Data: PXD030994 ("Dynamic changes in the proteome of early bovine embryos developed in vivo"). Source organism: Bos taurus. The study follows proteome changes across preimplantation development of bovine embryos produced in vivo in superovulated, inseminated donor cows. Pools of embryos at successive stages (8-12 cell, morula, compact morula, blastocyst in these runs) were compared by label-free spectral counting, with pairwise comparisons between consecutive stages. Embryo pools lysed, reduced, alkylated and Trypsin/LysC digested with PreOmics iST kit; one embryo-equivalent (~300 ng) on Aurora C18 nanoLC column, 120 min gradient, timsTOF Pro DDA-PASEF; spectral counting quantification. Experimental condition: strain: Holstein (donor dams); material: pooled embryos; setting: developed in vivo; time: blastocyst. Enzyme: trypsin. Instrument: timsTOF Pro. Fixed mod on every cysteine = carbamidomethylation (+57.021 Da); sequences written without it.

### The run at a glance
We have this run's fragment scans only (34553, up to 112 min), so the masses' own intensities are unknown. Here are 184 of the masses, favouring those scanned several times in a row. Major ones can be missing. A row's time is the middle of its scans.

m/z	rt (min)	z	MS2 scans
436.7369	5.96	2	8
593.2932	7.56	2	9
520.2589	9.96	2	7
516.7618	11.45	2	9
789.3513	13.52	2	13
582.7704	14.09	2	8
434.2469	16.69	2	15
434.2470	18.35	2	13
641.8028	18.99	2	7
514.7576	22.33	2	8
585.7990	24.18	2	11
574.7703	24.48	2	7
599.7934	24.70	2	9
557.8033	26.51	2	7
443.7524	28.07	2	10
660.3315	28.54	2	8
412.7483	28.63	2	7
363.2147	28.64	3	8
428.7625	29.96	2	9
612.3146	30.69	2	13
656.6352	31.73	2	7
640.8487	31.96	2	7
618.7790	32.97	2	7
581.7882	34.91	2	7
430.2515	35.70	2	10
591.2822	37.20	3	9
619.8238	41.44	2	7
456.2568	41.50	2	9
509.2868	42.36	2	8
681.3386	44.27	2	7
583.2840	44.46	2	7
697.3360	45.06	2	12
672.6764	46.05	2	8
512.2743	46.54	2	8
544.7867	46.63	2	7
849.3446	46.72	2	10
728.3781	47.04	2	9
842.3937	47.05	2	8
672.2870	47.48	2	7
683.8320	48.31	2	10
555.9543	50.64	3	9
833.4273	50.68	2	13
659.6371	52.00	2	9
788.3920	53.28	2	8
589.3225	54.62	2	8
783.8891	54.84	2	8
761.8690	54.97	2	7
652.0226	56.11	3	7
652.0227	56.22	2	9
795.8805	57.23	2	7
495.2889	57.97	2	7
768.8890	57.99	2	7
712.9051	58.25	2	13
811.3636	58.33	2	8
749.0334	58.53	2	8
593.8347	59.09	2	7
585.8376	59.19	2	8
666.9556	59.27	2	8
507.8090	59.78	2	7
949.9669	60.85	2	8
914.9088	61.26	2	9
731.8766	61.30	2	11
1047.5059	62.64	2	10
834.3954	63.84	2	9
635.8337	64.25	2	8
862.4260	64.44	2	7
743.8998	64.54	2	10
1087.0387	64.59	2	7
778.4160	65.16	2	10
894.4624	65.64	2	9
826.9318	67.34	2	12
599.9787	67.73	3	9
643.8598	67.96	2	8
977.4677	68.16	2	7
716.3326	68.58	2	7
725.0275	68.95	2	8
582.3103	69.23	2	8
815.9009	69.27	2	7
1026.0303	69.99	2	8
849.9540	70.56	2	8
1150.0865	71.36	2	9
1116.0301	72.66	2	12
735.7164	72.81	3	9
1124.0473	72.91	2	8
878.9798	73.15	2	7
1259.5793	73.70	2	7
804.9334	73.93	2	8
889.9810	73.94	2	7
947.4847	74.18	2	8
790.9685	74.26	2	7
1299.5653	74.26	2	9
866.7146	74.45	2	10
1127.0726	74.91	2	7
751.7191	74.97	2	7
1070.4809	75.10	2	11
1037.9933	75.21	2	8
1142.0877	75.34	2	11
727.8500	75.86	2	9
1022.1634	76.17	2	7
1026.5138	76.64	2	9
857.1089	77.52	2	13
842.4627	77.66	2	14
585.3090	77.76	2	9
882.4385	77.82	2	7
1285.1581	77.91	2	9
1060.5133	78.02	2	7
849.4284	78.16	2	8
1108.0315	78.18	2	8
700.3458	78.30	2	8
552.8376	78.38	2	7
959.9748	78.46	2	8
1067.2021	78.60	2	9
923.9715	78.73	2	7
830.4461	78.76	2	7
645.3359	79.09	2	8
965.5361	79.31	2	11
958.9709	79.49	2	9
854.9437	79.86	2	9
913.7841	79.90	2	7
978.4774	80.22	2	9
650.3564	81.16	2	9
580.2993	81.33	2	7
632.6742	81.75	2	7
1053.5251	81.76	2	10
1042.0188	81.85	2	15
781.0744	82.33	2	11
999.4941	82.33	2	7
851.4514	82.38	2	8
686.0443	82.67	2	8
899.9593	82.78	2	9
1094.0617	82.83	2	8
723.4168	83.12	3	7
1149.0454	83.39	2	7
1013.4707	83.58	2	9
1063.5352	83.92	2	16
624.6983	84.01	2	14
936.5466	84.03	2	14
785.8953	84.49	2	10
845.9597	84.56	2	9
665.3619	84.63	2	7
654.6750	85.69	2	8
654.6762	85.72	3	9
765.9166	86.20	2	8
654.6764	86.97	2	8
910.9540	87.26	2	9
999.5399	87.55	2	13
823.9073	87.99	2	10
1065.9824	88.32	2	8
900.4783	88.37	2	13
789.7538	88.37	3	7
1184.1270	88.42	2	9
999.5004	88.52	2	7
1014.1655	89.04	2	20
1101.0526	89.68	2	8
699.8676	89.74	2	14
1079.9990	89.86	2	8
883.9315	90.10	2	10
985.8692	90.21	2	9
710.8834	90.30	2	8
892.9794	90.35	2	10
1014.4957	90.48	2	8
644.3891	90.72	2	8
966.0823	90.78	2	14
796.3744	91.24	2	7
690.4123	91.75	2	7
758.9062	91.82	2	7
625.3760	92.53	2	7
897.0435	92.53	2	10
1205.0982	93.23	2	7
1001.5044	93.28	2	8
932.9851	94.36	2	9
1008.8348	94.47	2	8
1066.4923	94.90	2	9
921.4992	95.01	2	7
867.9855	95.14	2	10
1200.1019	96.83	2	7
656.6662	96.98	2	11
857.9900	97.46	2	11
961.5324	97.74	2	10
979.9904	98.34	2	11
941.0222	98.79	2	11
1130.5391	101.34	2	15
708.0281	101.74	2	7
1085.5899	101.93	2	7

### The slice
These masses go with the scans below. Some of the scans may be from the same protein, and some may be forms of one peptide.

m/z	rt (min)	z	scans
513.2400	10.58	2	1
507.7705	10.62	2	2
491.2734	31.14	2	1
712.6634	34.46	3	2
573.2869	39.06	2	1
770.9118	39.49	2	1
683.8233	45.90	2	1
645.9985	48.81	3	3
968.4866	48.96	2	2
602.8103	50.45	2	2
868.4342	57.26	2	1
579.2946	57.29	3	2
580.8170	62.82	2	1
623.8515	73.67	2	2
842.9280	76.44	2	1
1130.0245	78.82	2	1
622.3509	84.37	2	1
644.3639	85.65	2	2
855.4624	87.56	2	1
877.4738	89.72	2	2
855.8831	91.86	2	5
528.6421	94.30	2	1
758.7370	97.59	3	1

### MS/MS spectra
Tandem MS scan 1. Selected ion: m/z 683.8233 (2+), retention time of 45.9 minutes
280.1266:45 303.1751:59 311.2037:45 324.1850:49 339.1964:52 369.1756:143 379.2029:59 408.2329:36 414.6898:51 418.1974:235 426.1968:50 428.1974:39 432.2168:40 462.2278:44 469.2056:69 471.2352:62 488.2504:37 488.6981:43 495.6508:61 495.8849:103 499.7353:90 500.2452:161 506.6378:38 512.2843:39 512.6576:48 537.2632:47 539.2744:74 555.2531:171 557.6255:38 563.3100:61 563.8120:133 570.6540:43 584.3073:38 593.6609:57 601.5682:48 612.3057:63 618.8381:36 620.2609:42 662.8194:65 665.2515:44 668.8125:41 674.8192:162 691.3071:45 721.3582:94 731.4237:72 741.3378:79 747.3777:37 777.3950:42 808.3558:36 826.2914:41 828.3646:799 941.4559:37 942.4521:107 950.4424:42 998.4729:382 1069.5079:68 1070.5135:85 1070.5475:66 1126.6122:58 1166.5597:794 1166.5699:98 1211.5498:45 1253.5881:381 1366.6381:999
Fragment annotation:
parent 1366.6381
y7 828.3646
y9 998.4729
y12 1253.5881
y4 418.1974
y5 555.2531
parent-18(2+) 674.8192
b4 369.1756
y11 1166.5699
y9(2+) 499.7353
y10+i 1070.5135
y6 741.3378
b6 539.2744
y10 1069.5079
internal-PAGISW 612.3057
y8(2+) 471.2352
y3 303.1751
y7(2+) 414.6898
b5 426.1968
y5-18 537.2632
b3-18 280.1266
y8-18(2+) 462.2278
y8 941.4559
Shortlist:
1. [+42.0106]-ASPAGISWHDGAR: 99%

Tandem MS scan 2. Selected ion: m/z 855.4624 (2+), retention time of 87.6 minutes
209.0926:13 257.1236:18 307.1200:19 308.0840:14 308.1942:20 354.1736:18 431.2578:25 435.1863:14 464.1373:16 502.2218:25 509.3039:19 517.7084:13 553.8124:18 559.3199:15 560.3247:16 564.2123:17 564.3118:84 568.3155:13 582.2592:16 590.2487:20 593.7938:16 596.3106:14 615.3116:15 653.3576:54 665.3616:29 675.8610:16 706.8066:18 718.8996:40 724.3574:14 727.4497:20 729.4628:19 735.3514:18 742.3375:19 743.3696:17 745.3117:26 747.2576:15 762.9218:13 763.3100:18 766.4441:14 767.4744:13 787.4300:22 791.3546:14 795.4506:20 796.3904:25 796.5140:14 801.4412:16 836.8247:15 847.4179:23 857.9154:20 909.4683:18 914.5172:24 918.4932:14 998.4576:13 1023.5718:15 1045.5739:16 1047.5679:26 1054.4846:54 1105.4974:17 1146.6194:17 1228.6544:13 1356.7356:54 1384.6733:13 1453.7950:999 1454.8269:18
Fragment annotation:
y15 1453.7950
b7 564.3118
y14 1356.7356
y15-17(2+) 718.8996
b8 665.3616
b9 796.3904
y5 431.2578
y10 914.5172
internal-PPL 308.1942
b10 909.4683
b4 257.1236
b5 354.1736
y12 1146.6194
y9 801.4412
y11 1045.5739
y7 559.3199
y16(2+) 762.9218
Shortlist:
1. GAGAPPLTMLLEGAAGVGK: 99%

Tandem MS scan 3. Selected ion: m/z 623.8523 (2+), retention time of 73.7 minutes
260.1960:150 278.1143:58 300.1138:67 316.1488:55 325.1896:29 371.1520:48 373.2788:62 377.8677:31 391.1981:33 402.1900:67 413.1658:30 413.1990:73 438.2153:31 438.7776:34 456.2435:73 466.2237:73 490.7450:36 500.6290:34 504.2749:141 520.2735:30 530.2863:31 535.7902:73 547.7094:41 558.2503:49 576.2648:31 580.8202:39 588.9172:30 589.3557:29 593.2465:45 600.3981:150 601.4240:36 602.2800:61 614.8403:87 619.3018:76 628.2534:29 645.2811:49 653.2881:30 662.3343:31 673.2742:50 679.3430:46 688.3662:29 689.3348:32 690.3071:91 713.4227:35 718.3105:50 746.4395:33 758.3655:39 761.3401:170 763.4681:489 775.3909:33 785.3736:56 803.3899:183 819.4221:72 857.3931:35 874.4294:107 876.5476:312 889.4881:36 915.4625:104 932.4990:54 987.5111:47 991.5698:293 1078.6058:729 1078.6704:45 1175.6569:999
Fragment annotation:
y10 1175.6569
y9 1078.6058
y6 763.4681
y7 876.5476
y8 991.5698
b7 761.3401
y2 260.1960
y5 600.3981
internal-LYNI 504.2749
b8 874.4294
internal-PSDLYN 690.3071
parent-18(2+) 614.8403
internal-PSDL 413.1990
b5-18 466.2237
internal-PSD 300.1138
y3 373.2788
internal-SDL 316.1488
b4 371.1520
b9 987.5111
b8-17 857.3931
y7(2+) 438.7776
y6-17 746.4395
internal-PSDLY 576.2648
Shortlist:
1. APSDLYNIILK: 99%

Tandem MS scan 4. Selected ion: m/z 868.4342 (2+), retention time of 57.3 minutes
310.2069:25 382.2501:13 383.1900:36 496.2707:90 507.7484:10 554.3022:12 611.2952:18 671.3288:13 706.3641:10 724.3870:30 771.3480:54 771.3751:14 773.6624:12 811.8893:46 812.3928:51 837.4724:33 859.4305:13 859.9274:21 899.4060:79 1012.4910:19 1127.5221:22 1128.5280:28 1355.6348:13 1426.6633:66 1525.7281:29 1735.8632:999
Fragment annotation:
parent 1735.8632
b5 496.2707
y7 899.4060
y12 1426.6633
y6 771.3480
y14(2+)+i 812.3928
y14(2+) 811.8893
internal-PVAD 383.1900
b8 837.4724
b7 724.3870
y13 1525.7281
y9+i 1128.5280
b3 310.2069
y9 1127.5221
parent-17(2+) 859.9274
y8 1012.4910
internal-PVADLD 611.2952
parent-18(2+) 859.4305
y11 1355.6348
y4 554.3022
b7-18 706.3641
Shortlist:
1. LPVADLDIQGCEHLR: 99%

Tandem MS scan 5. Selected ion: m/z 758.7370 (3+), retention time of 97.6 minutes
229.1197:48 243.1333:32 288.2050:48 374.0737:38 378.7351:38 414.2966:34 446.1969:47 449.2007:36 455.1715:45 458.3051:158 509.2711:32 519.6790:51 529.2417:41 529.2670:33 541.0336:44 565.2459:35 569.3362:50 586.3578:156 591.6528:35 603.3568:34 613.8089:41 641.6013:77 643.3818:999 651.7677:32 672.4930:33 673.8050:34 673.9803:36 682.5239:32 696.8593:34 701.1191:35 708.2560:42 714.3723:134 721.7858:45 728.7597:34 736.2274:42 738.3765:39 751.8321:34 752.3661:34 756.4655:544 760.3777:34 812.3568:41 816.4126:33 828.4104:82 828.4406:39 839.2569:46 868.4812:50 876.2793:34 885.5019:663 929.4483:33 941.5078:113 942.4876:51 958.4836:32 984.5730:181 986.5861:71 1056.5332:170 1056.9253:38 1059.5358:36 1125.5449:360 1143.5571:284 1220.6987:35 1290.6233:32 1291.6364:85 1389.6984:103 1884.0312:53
Fragment annotation:
y6 643.3818
y8 885.5019
y7 756.4655
b10-18 1125.5449
b10 1143.5571
y9 984.5730
b9 1056.5332
y4 458.3051
y5 586.3578
b6 714.3723
b8 941.5078
b12 1389.6984
b7 828.4104
y5-17 569.3362
y8-17 868.4812
y2 288.2050
y7(2+) 378.7351
internal-DSFV 449.2007
internal-LE 243.1333
b11 1290.6233
Shortlist:
1. FPVQLENIDSFVELGQVALR: 98%

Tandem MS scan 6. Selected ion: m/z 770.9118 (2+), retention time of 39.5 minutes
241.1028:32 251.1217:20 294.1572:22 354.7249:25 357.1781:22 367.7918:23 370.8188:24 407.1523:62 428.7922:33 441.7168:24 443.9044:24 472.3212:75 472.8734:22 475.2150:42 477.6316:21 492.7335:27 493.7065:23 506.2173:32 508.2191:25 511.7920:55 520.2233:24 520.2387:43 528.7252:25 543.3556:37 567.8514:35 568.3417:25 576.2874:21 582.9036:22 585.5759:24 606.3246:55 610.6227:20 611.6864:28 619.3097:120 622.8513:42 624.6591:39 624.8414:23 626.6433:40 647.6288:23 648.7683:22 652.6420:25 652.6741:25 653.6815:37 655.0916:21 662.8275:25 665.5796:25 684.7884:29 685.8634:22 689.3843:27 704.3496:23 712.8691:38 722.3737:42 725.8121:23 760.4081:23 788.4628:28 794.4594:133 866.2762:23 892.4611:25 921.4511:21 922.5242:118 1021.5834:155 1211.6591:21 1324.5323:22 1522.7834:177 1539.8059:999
Fragment annotation:
y9 1021.5834
y7 794.4594
b5 619.3097
y8 922.5242
y4 472.3212
b3 407.1523
b4 520.2387
y5 543.3556
y10(2+) 567.8514
y12(2+) 689.3843
internal-NEL 357.1781
Shortlist:
1. YNELVQNHAALLR: 99%

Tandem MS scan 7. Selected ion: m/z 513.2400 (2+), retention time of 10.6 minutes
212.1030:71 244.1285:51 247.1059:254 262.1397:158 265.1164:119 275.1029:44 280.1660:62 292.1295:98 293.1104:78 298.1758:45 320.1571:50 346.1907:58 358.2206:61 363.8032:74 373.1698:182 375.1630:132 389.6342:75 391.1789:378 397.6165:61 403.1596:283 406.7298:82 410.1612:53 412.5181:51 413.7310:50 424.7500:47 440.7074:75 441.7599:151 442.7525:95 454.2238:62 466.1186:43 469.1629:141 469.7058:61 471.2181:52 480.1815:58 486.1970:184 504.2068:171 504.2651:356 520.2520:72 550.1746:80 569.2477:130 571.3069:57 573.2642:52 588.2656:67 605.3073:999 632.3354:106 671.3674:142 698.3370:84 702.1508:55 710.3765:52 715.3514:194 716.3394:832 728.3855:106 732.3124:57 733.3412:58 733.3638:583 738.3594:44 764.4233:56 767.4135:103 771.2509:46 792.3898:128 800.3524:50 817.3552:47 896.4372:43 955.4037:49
Fragment annotation:
y5 605.3073
y6-17 716.3394
y6 733.3638
y3 391.1789
y4 504.2651
b3-18 403.1596
y6-18 715.3514
y3-18 373.1698
b4-18 504.2068
y2 262.1397
a2 265.1164
b2 293.1104
y2-18 244.1285
b2-18 275.1029
y7 896.4372
Shortlist:
1. EYQTIEDK: 99%

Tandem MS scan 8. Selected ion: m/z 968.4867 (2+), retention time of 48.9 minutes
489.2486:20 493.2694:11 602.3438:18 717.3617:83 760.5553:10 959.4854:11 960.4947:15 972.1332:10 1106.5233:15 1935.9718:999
Fragment annotation:
b6 717.3617
b4 489.2486
b5 602.3438
y11 1106.5233
parent-18(2+) 959.4854
Shortlist:
1. HLTHLDLSSNSLDAAVSR: 60%

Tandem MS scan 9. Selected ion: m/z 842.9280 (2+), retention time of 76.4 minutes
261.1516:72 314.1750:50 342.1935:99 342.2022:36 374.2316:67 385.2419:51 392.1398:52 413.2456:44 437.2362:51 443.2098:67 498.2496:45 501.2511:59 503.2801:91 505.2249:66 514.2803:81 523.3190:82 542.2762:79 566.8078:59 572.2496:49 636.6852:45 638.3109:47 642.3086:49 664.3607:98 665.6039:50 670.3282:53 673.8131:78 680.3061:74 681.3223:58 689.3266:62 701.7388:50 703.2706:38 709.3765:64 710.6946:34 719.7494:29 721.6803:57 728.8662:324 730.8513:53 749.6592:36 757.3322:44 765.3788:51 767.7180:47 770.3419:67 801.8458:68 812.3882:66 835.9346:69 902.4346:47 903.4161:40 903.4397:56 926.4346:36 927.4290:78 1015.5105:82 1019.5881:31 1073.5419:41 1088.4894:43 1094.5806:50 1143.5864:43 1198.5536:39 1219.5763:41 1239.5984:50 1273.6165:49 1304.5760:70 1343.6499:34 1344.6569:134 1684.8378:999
Fragment annotation:
parent 1684.8378
y13(2+) 728.8662
y4 503.2801
y8 1015.5105
a5 514.2803
b5 542.2762
y2 261.1516
y3 374.2316
y7-17(2+) 443.2098
internal-FDEL 505.2249
b7 670.3282
internal-FDE 392.1398
a4 385.2419
y6 765.3788
y7 902.4346
b4 413.2456
y10 1143.5864
b3 342.2022
y12 1343.6499
Shortlist:
1. DILAEAGLHFDELNK: 99%

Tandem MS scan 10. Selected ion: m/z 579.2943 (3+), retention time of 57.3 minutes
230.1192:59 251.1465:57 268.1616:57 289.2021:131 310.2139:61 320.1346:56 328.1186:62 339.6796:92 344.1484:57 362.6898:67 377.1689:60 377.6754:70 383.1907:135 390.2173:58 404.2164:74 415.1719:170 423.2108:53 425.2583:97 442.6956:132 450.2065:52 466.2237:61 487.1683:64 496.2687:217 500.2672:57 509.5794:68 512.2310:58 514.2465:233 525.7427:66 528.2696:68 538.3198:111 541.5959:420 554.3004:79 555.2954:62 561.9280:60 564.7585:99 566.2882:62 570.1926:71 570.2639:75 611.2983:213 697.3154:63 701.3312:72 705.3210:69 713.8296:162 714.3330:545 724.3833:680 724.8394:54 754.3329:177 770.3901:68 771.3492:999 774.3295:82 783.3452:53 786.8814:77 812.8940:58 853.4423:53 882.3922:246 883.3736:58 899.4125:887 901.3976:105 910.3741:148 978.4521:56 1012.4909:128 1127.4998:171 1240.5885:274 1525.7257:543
Same neutral mass as scan 4, in a different charge state and at about the same time. Recurring here: that scan's b5, b7, y4, y6, y7, y8, y9 and y13.
Fragment annotation:
y6 771.3492
y7 899.4125
b7 724.3833
y5 714.3330
y13 1525.7257
y14(3+) 541.5959
y10 1240.5885
y7-17 882.3922
b5 496.2687
internal-PVADLD 611.2983
y6-17 754.3329
y9 1127.4998
y12(2+) 713.8296
internal-PVAD 383.1907
y8 1012.4909
y3 425.2583
y4 554.3004
y12-17(2+) 705.3210
b3 310.2139
y6-18(2+) 377.1689
internal-HL 251.1465
internal-PVA 268.1616
b13(2+) 724.8394
y7(2+) 450.2065
Shortlist:
1. LPVADLDIQGCEHLR: 99%

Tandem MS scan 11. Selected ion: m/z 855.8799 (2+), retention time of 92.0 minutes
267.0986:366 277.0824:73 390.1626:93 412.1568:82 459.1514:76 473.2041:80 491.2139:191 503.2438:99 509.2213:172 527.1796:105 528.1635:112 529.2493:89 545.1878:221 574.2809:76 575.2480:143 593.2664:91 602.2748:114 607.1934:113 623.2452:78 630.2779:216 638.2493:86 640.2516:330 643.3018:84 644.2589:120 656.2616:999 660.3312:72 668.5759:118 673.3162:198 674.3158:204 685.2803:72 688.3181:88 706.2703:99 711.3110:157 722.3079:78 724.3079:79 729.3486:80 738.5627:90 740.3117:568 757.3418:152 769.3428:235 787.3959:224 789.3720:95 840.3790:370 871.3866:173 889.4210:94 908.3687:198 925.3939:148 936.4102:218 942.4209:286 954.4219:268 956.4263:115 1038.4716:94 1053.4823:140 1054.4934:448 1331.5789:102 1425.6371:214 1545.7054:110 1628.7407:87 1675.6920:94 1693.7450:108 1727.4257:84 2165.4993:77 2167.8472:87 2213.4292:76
Fragment annotation:
y5 656.2616
b7-17 740.3117
y7 840.3790
y2 267.0986
b9 942.4209
y8 954.4219
y6 769.3428
b5 545.1878
y8-18 936.4102
y4-18 491.2139
b8 871.3866
y4 509.2213
b7 757.3418
b9-17 925.3939
y9 1053.4823
b5-17 528.1635
b14 1545.7054
b5-18 527.1796
b12 1331.5789
b10-17 1038.4716
y5-18 638.2493
b4-18 412.1568
a7 729.3486
internal-M[+15.9949]E 277.0824
Shortlist:
1. NNSNDIVNAIM[+15.9949]ELTM[+15.9949]: 99%

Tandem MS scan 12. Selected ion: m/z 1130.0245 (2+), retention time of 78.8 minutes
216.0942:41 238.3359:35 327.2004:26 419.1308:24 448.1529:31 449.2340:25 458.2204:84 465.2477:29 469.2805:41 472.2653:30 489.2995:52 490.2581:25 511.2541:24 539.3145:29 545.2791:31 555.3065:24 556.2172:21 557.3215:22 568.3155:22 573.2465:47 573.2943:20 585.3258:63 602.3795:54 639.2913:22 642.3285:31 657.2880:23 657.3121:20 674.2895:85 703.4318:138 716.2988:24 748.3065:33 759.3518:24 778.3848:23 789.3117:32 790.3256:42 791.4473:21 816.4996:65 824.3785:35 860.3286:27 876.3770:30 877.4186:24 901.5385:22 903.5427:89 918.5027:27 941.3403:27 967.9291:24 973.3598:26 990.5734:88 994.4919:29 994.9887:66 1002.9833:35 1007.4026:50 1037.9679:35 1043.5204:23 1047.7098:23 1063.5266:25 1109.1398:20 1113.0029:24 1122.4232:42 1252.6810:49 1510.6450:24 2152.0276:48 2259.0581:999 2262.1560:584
Fragment annotation:
parent 2259.0581
y6 703.4318
y8 903.5427
y9 990.5734
b6 674.2895
b4 458.2204
y7 816.4996
y5 602.3795
y4 489.2995
b9 1007.4026
y11 1252.6810
b5 573.2465
b10 1122.4232
b2 216.0942
b7 789.3117
y4-17 472.2653
b5-17 556.2172
Shortlist:
1. SQIEDTDSMDFSSITLTQIK: 99%

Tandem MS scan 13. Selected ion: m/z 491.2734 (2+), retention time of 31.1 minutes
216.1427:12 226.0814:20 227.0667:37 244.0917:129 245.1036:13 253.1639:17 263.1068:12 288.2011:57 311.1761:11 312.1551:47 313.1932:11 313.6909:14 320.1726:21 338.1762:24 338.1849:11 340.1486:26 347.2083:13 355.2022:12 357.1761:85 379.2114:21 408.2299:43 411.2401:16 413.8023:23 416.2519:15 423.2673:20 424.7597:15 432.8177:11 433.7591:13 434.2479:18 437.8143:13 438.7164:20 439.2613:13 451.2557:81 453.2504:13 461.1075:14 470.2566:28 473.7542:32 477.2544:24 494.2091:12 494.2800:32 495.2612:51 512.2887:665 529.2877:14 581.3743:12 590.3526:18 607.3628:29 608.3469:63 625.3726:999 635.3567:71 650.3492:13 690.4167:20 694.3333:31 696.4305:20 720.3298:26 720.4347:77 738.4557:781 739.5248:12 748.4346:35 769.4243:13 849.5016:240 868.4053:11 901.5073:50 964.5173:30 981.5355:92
Fragment annotation:
y5 625.3726
y6 738.4557
y4 512.2887
b2 244.0917
parent 981.5355
b3 357.1761
y5-17 608.3469
y2 288.2011
y4-17 495.2612
y3-17 408.2299
b2-17 227.0667
y4-18 494.2800
y5-18 607.3628
b4 470.2566
b3-17 340.1486
b2-18 226.0814
y7-18(2+) 424.7597
y7(2+) 433.7591
y5(2+) 313.1932
Shortlist:
1. DQLLSHLR: 99%

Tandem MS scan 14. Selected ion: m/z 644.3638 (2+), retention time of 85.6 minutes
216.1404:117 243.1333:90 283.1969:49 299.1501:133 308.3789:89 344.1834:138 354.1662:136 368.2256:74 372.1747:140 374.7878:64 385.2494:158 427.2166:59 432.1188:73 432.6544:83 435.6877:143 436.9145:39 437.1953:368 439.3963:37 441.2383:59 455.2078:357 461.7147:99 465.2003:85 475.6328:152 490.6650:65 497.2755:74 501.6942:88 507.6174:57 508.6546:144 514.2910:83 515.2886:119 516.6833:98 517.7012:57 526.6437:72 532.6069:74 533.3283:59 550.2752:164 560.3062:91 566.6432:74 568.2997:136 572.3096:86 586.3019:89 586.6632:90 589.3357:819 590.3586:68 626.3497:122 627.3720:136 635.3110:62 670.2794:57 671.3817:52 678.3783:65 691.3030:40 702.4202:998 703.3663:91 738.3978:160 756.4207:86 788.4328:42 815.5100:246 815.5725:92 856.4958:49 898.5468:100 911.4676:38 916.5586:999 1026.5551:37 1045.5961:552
Fragment annotation:
y8 916.5586
y6 702.4202
y5 589.3357
y9 1045.5961
b4-18 455.2078
y7 815.5100
b7-18 738.3978
y3 385.2494
b3 372.1747
a3 344.1834
b5-18 568.2997
b3-18 354.1662
y4-17 515.2886
y8-18 898.5468
b2 243.1333
b5 586.3019
y5-17 572.3096
b7 756.4207
y9-18(2+) 514.2910
y3-17 368.2256
Shortlist:
1. ELETLLGFPLR: 99%

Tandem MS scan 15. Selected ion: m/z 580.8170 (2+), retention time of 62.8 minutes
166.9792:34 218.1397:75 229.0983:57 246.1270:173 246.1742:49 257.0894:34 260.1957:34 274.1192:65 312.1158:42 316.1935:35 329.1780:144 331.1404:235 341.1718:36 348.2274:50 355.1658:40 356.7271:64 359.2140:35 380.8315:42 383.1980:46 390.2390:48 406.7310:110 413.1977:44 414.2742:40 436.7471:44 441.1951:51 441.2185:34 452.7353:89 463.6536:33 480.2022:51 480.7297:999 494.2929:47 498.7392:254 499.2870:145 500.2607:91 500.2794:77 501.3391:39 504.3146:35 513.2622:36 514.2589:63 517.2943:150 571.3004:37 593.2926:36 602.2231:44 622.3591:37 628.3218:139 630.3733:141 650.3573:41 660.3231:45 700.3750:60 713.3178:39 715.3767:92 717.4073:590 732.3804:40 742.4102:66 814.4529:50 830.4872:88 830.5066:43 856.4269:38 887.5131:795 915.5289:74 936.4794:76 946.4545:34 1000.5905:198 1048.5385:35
Fragment annotation:
y8 887.5131
y6 717.4073
b3 331.1404
y9 1000.5905
a2 246.1270
y4 517.2943
y4-18 499.2870
internal-SLQ 329.1780
y5 630.3733
y4-17 500.2607
b2 274.1192
y6-17 700.3750
y7 830.5066
y6(2+) 359.2140
y2 260.1957
Shortlist:
1. CLGISLQELK: 99%

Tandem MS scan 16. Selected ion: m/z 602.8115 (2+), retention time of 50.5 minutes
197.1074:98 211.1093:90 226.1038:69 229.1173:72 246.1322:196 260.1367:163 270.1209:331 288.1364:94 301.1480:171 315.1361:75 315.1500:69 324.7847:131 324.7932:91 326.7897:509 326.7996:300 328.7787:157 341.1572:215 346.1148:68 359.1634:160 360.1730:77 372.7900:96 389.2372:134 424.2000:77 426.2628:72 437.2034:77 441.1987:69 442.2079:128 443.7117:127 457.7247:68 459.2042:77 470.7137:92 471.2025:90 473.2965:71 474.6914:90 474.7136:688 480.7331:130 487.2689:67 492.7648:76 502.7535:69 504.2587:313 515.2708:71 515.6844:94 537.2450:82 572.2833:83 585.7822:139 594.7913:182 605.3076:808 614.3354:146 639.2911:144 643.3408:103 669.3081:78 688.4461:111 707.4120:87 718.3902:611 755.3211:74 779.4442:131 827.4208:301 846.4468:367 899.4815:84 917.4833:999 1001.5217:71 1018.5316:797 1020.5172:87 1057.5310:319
Fragment annotation:
y8 917.4833
y5 605.3076
y9 1018.5316
y6 718.3902
y7 846.4468
b2-18 270.1209
y4 504.2587
b3-18 341.1572
internal-TAQ 301.1480
a2 260.1367
b3 359.1634
y3 389.2372
y8-18 899.4815
internal-TDLE 459.2042
internal-DL 229.1173
Shortlist:
1. WTAQITDLEK: 99%

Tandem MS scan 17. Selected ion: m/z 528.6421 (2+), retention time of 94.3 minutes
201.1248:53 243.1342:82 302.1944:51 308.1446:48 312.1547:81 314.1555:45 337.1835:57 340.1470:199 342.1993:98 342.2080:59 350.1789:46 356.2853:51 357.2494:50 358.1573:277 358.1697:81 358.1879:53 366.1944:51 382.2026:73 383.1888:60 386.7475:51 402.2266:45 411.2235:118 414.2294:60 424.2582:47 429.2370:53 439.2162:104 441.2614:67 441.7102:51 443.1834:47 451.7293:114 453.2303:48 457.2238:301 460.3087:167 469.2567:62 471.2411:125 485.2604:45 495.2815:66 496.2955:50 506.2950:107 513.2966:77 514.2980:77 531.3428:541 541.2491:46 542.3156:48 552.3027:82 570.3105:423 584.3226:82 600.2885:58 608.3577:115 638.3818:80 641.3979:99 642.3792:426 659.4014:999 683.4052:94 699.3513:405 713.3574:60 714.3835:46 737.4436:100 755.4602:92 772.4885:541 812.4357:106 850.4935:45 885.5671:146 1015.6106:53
Fragment annotation: nothing assigned
Shortlist: unknown

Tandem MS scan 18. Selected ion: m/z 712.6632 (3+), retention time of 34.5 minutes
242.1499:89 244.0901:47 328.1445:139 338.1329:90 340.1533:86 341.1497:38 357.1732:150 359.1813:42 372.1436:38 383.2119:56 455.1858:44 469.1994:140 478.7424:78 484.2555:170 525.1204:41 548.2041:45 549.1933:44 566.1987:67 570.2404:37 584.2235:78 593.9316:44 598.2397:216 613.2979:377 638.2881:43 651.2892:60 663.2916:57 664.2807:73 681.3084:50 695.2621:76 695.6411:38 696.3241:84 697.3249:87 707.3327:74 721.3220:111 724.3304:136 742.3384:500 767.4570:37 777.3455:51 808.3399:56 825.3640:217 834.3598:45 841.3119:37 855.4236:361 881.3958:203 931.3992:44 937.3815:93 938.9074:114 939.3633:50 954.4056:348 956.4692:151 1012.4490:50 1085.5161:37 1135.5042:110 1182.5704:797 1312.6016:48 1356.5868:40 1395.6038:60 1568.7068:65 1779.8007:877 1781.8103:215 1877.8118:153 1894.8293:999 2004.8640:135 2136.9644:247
Fragment annotation:
y16 1894.8293
y15 1779.8007
y10 1182.5704
y6 742.3384
y5 613.2979
y7 855.4236
b8 954.4056
b7 825.3640
internal-PNQEE 598.2397
y15-18(2+) 881.3958
y4 484.2555
y16-17 1877.8118
y8 956.4692
b3 357.1732
internal-PNQE 469.1994
internal-PET 328.1445
y6-18 724.3304
y17-18 2004.8640
y16-18(2+) 938.9074
b8-17 937.3815
b2 242.1499
b6 696.3241
y8(2+) 478.7424
y13 1568.7068
b7-17 808.3399
y3 383.2119
internal-QD 244.0901
internal-QDPN 455.1858
y9 1085.5161
Shortlist:
1. LQDPNQEEPETLEETAHR: 99%

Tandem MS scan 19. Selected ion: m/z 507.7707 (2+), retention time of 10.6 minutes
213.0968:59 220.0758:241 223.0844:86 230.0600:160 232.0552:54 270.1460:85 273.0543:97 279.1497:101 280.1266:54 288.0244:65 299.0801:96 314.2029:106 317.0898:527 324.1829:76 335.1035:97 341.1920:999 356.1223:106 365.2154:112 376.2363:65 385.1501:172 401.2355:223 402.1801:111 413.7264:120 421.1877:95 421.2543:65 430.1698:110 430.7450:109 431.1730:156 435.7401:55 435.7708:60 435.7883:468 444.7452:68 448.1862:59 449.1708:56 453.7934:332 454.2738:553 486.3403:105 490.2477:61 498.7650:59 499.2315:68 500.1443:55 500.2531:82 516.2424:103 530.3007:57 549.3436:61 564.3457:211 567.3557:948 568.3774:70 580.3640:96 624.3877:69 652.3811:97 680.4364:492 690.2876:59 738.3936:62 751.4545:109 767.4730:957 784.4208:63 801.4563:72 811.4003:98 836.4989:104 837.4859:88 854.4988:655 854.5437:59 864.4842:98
Fragment annotation:
y3 341.1920
y7 767.4730
y5 567.3557
y8 854.4988
y4 454.2738
b3-18 317.0898
y6 680.4364
a2 220.0758
internal-SSIL 401.2355
b2-18 230.0600
b4-18 430.1698
internal-SIL 314.2029
y8-18 836.4989
b7 811.4003
b3 335.1035
y8-17 837.4859
internal-LIHG 421.2543
b4 448.1862
parent-18(2+) 498.7650
Shortlist:
1. CSSILIHGK: 99%

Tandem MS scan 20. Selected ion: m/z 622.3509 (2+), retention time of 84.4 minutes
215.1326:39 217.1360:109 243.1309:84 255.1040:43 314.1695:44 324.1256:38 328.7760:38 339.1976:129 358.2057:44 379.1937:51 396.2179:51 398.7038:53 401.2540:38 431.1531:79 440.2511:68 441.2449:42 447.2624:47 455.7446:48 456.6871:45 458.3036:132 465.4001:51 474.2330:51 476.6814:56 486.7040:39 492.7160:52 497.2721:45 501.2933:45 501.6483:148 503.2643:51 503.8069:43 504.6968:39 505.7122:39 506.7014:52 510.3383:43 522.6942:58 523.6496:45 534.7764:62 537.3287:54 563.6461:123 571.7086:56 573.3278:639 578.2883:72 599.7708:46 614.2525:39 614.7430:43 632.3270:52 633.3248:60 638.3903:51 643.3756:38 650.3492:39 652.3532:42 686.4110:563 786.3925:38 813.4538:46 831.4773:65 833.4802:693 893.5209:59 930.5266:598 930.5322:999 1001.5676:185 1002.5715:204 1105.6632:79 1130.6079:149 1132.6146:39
Fragment annotation:
y8 930.5322
y7 833.4802
y5 573.3278
y6 686.4110
y9+i 1002.5715
y9 1001.5676
y10 1130.6079
y4 458.3036
b2 243.1309
y9(2+) 501.2933
b3 314.1695
internal-PFI 358.2057
b7 786.3925
Shortlist:
1. LEAPFIDGLLR: 99%

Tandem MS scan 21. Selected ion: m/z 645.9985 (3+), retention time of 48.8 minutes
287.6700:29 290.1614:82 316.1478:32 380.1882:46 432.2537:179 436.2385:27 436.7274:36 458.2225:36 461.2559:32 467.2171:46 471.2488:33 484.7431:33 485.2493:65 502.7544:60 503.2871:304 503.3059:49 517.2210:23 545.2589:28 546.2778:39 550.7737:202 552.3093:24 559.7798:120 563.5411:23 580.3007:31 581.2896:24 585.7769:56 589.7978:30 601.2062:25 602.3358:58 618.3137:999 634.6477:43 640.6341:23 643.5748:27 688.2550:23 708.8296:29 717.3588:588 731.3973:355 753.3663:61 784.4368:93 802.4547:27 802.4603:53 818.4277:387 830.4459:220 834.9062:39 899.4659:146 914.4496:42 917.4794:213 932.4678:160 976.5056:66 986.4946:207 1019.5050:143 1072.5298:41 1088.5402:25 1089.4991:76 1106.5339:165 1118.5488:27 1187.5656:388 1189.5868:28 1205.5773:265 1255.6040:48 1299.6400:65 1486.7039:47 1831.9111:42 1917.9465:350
Fragment annotation:
y6 618.3137
b6 717.3588
b11-18 1187.5656
y8 818.4277
y7 731.3973
y5 503.2871
b11 1205.5773
b7 830.4459
b8 917.4794
b9-18 986.4946
b10-18(2+) 550.7737
y4 432.2537
y11 1106.5339
y9 932.4678
b8-18 899.4659
y10 1019.5050
b10(2+) 559.7798
y11-17 1089.4991
b9(2+) 502.7544
b5 602.3358
b14-18 1486.7039
internal-THLD 467.2171
y9-18 914.4496
y16-17(2+) 834.9062
y9-17(2+) 458.2225
b4-18 471.2488
internal-DLS 316.1478
b13-17(2+) 708.8296
y11-17(2+) 545.2589
a7 802.4547
b10 1118.5488
y11-18 1088.5402
Shortlist:
1. HLTHLDLSSNSLDAAVSR: 99%

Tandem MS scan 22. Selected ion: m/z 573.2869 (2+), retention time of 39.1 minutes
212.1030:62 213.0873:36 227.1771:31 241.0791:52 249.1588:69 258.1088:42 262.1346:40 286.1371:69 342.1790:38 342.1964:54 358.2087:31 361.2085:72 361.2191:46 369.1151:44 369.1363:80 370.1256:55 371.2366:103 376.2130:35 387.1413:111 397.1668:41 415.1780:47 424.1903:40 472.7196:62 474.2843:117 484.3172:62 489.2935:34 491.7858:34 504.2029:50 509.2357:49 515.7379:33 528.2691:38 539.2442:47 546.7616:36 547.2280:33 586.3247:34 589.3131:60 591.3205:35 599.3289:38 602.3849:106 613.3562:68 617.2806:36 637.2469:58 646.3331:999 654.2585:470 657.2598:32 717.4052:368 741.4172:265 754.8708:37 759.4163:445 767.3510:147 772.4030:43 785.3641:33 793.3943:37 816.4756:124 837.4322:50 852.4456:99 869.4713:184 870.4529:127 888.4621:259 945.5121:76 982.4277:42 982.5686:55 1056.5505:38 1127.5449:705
Fragment annotation:
y6 646.3331
b6-18 654.2585
y7 759.4163
y7-18 741.4172
y8 888.4621
b7-18 767.3510
y8-18 870.4529
y4 474.2843
b3 387.1413
b3-18 369.1363
y3 361.2085
internal-LGD 286.1371
y5 589.3131
b3-17 370.1256
b2-17 241.0791
internal-ELGD 415.1780
b5-18 539.2442
b2 258.1088
b9-17 982.4277
y2 262.1346
b7 785.3641
Shortlist:
1. QEELGDLVDK: 99%

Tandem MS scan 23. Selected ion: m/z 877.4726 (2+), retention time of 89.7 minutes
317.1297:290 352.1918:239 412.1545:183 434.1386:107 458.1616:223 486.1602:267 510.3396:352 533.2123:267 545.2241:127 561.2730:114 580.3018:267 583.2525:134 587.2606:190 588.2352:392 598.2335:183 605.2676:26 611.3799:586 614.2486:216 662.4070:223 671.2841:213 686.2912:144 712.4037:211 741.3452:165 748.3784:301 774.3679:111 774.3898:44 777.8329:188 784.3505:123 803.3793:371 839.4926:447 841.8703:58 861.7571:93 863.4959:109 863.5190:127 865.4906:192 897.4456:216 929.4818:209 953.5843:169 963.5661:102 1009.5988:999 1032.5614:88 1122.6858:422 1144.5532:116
Fragment annotation:
y9 1009.5988
y5 611.3799
y7 839.4926
y10 1122.6858
y4 510.3396
b3 317.1297
b5 533.2123
b6-18 614.2486
b9-18 897.4456
b8-18 784.3505
Shortlist:
1. GVCDTVLGLLDTHLIK: 90%

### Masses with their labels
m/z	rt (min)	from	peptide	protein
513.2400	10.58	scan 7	EYQTIEDK	ORM1
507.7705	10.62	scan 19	CSSILIHGK	ATP1A1
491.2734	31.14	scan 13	DQLLSHLR	NLRP13
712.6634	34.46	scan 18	LQDPNQEEPETLEETAHR	NLRP13
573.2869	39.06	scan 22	QEELGDLVDK	HIP1
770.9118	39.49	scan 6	YNELVQNHAALLR	HIP1
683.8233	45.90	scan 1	[+42.0106]-ASPAGISWHDGAR	NLRP13
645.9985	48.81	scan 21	HLTHLDLSSNSLDAAVSR	NLRP13
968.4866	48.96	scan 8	HLTHLDLSSNSLDAAVSR (uncertain)	NLRP13, if the peptide is right
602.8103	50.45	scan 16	WTAQITDLEK	HIP1
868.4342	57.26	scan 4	LPVADLDIQGCEHLR	NLRP13
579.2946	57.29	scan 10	LPVADLDIQGCEHLR	NLRP13
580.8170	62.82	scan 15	CLGISLQELK	GALK2
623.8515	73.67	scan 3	APSDLYNIILK	CAPN1
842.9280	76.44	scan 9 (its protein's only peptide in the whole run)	DILAEAGLHFDELNK	IFT20 (rests on one peptide)
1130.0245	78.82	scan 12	SQIEDTDSMDFSSITLTQIK	HIP1
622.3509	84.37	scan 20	LEAPFIDGLLR	NLRP13
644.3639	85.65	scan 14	ELETLLGFPLR	Acyl-CoA dehydrogenase family member 10 (A0AAA9TJ26)
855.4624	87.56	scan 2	GAGAPPLTMLLEGAAGVGK	NLRP13
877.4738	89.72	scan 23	GVCDTVLGLLDTHLIK	SFN
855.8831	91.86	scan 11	NNSNDIVNAIM[+15.9949]ELTM[+15.9949]	NACA
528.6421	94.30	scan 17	not assigned	-
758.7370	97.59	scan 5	FPVQLENIDSFVELGQVALR	NCSTN

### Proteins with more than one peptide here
- Scans 1, 2, 4, 10, 13, 18, 20 and 21: 7 peptides of NLR family pyrin domain containing 13 (NLRP13, G3MYV6). These scans cover residues 2-22, 108-125, 171-189, 452-462, 602-616 and 730-747 of its 1089 residues. Scan 8 may belong here too.
- Scans 6, 12, 16 and 22: 4 peptides of Huntingtin-interacting protein 1 (HIP1, F1MWF0). These scans cover residues 476-488, 567-576, 777-786 and 959-978 of its 1038 residues.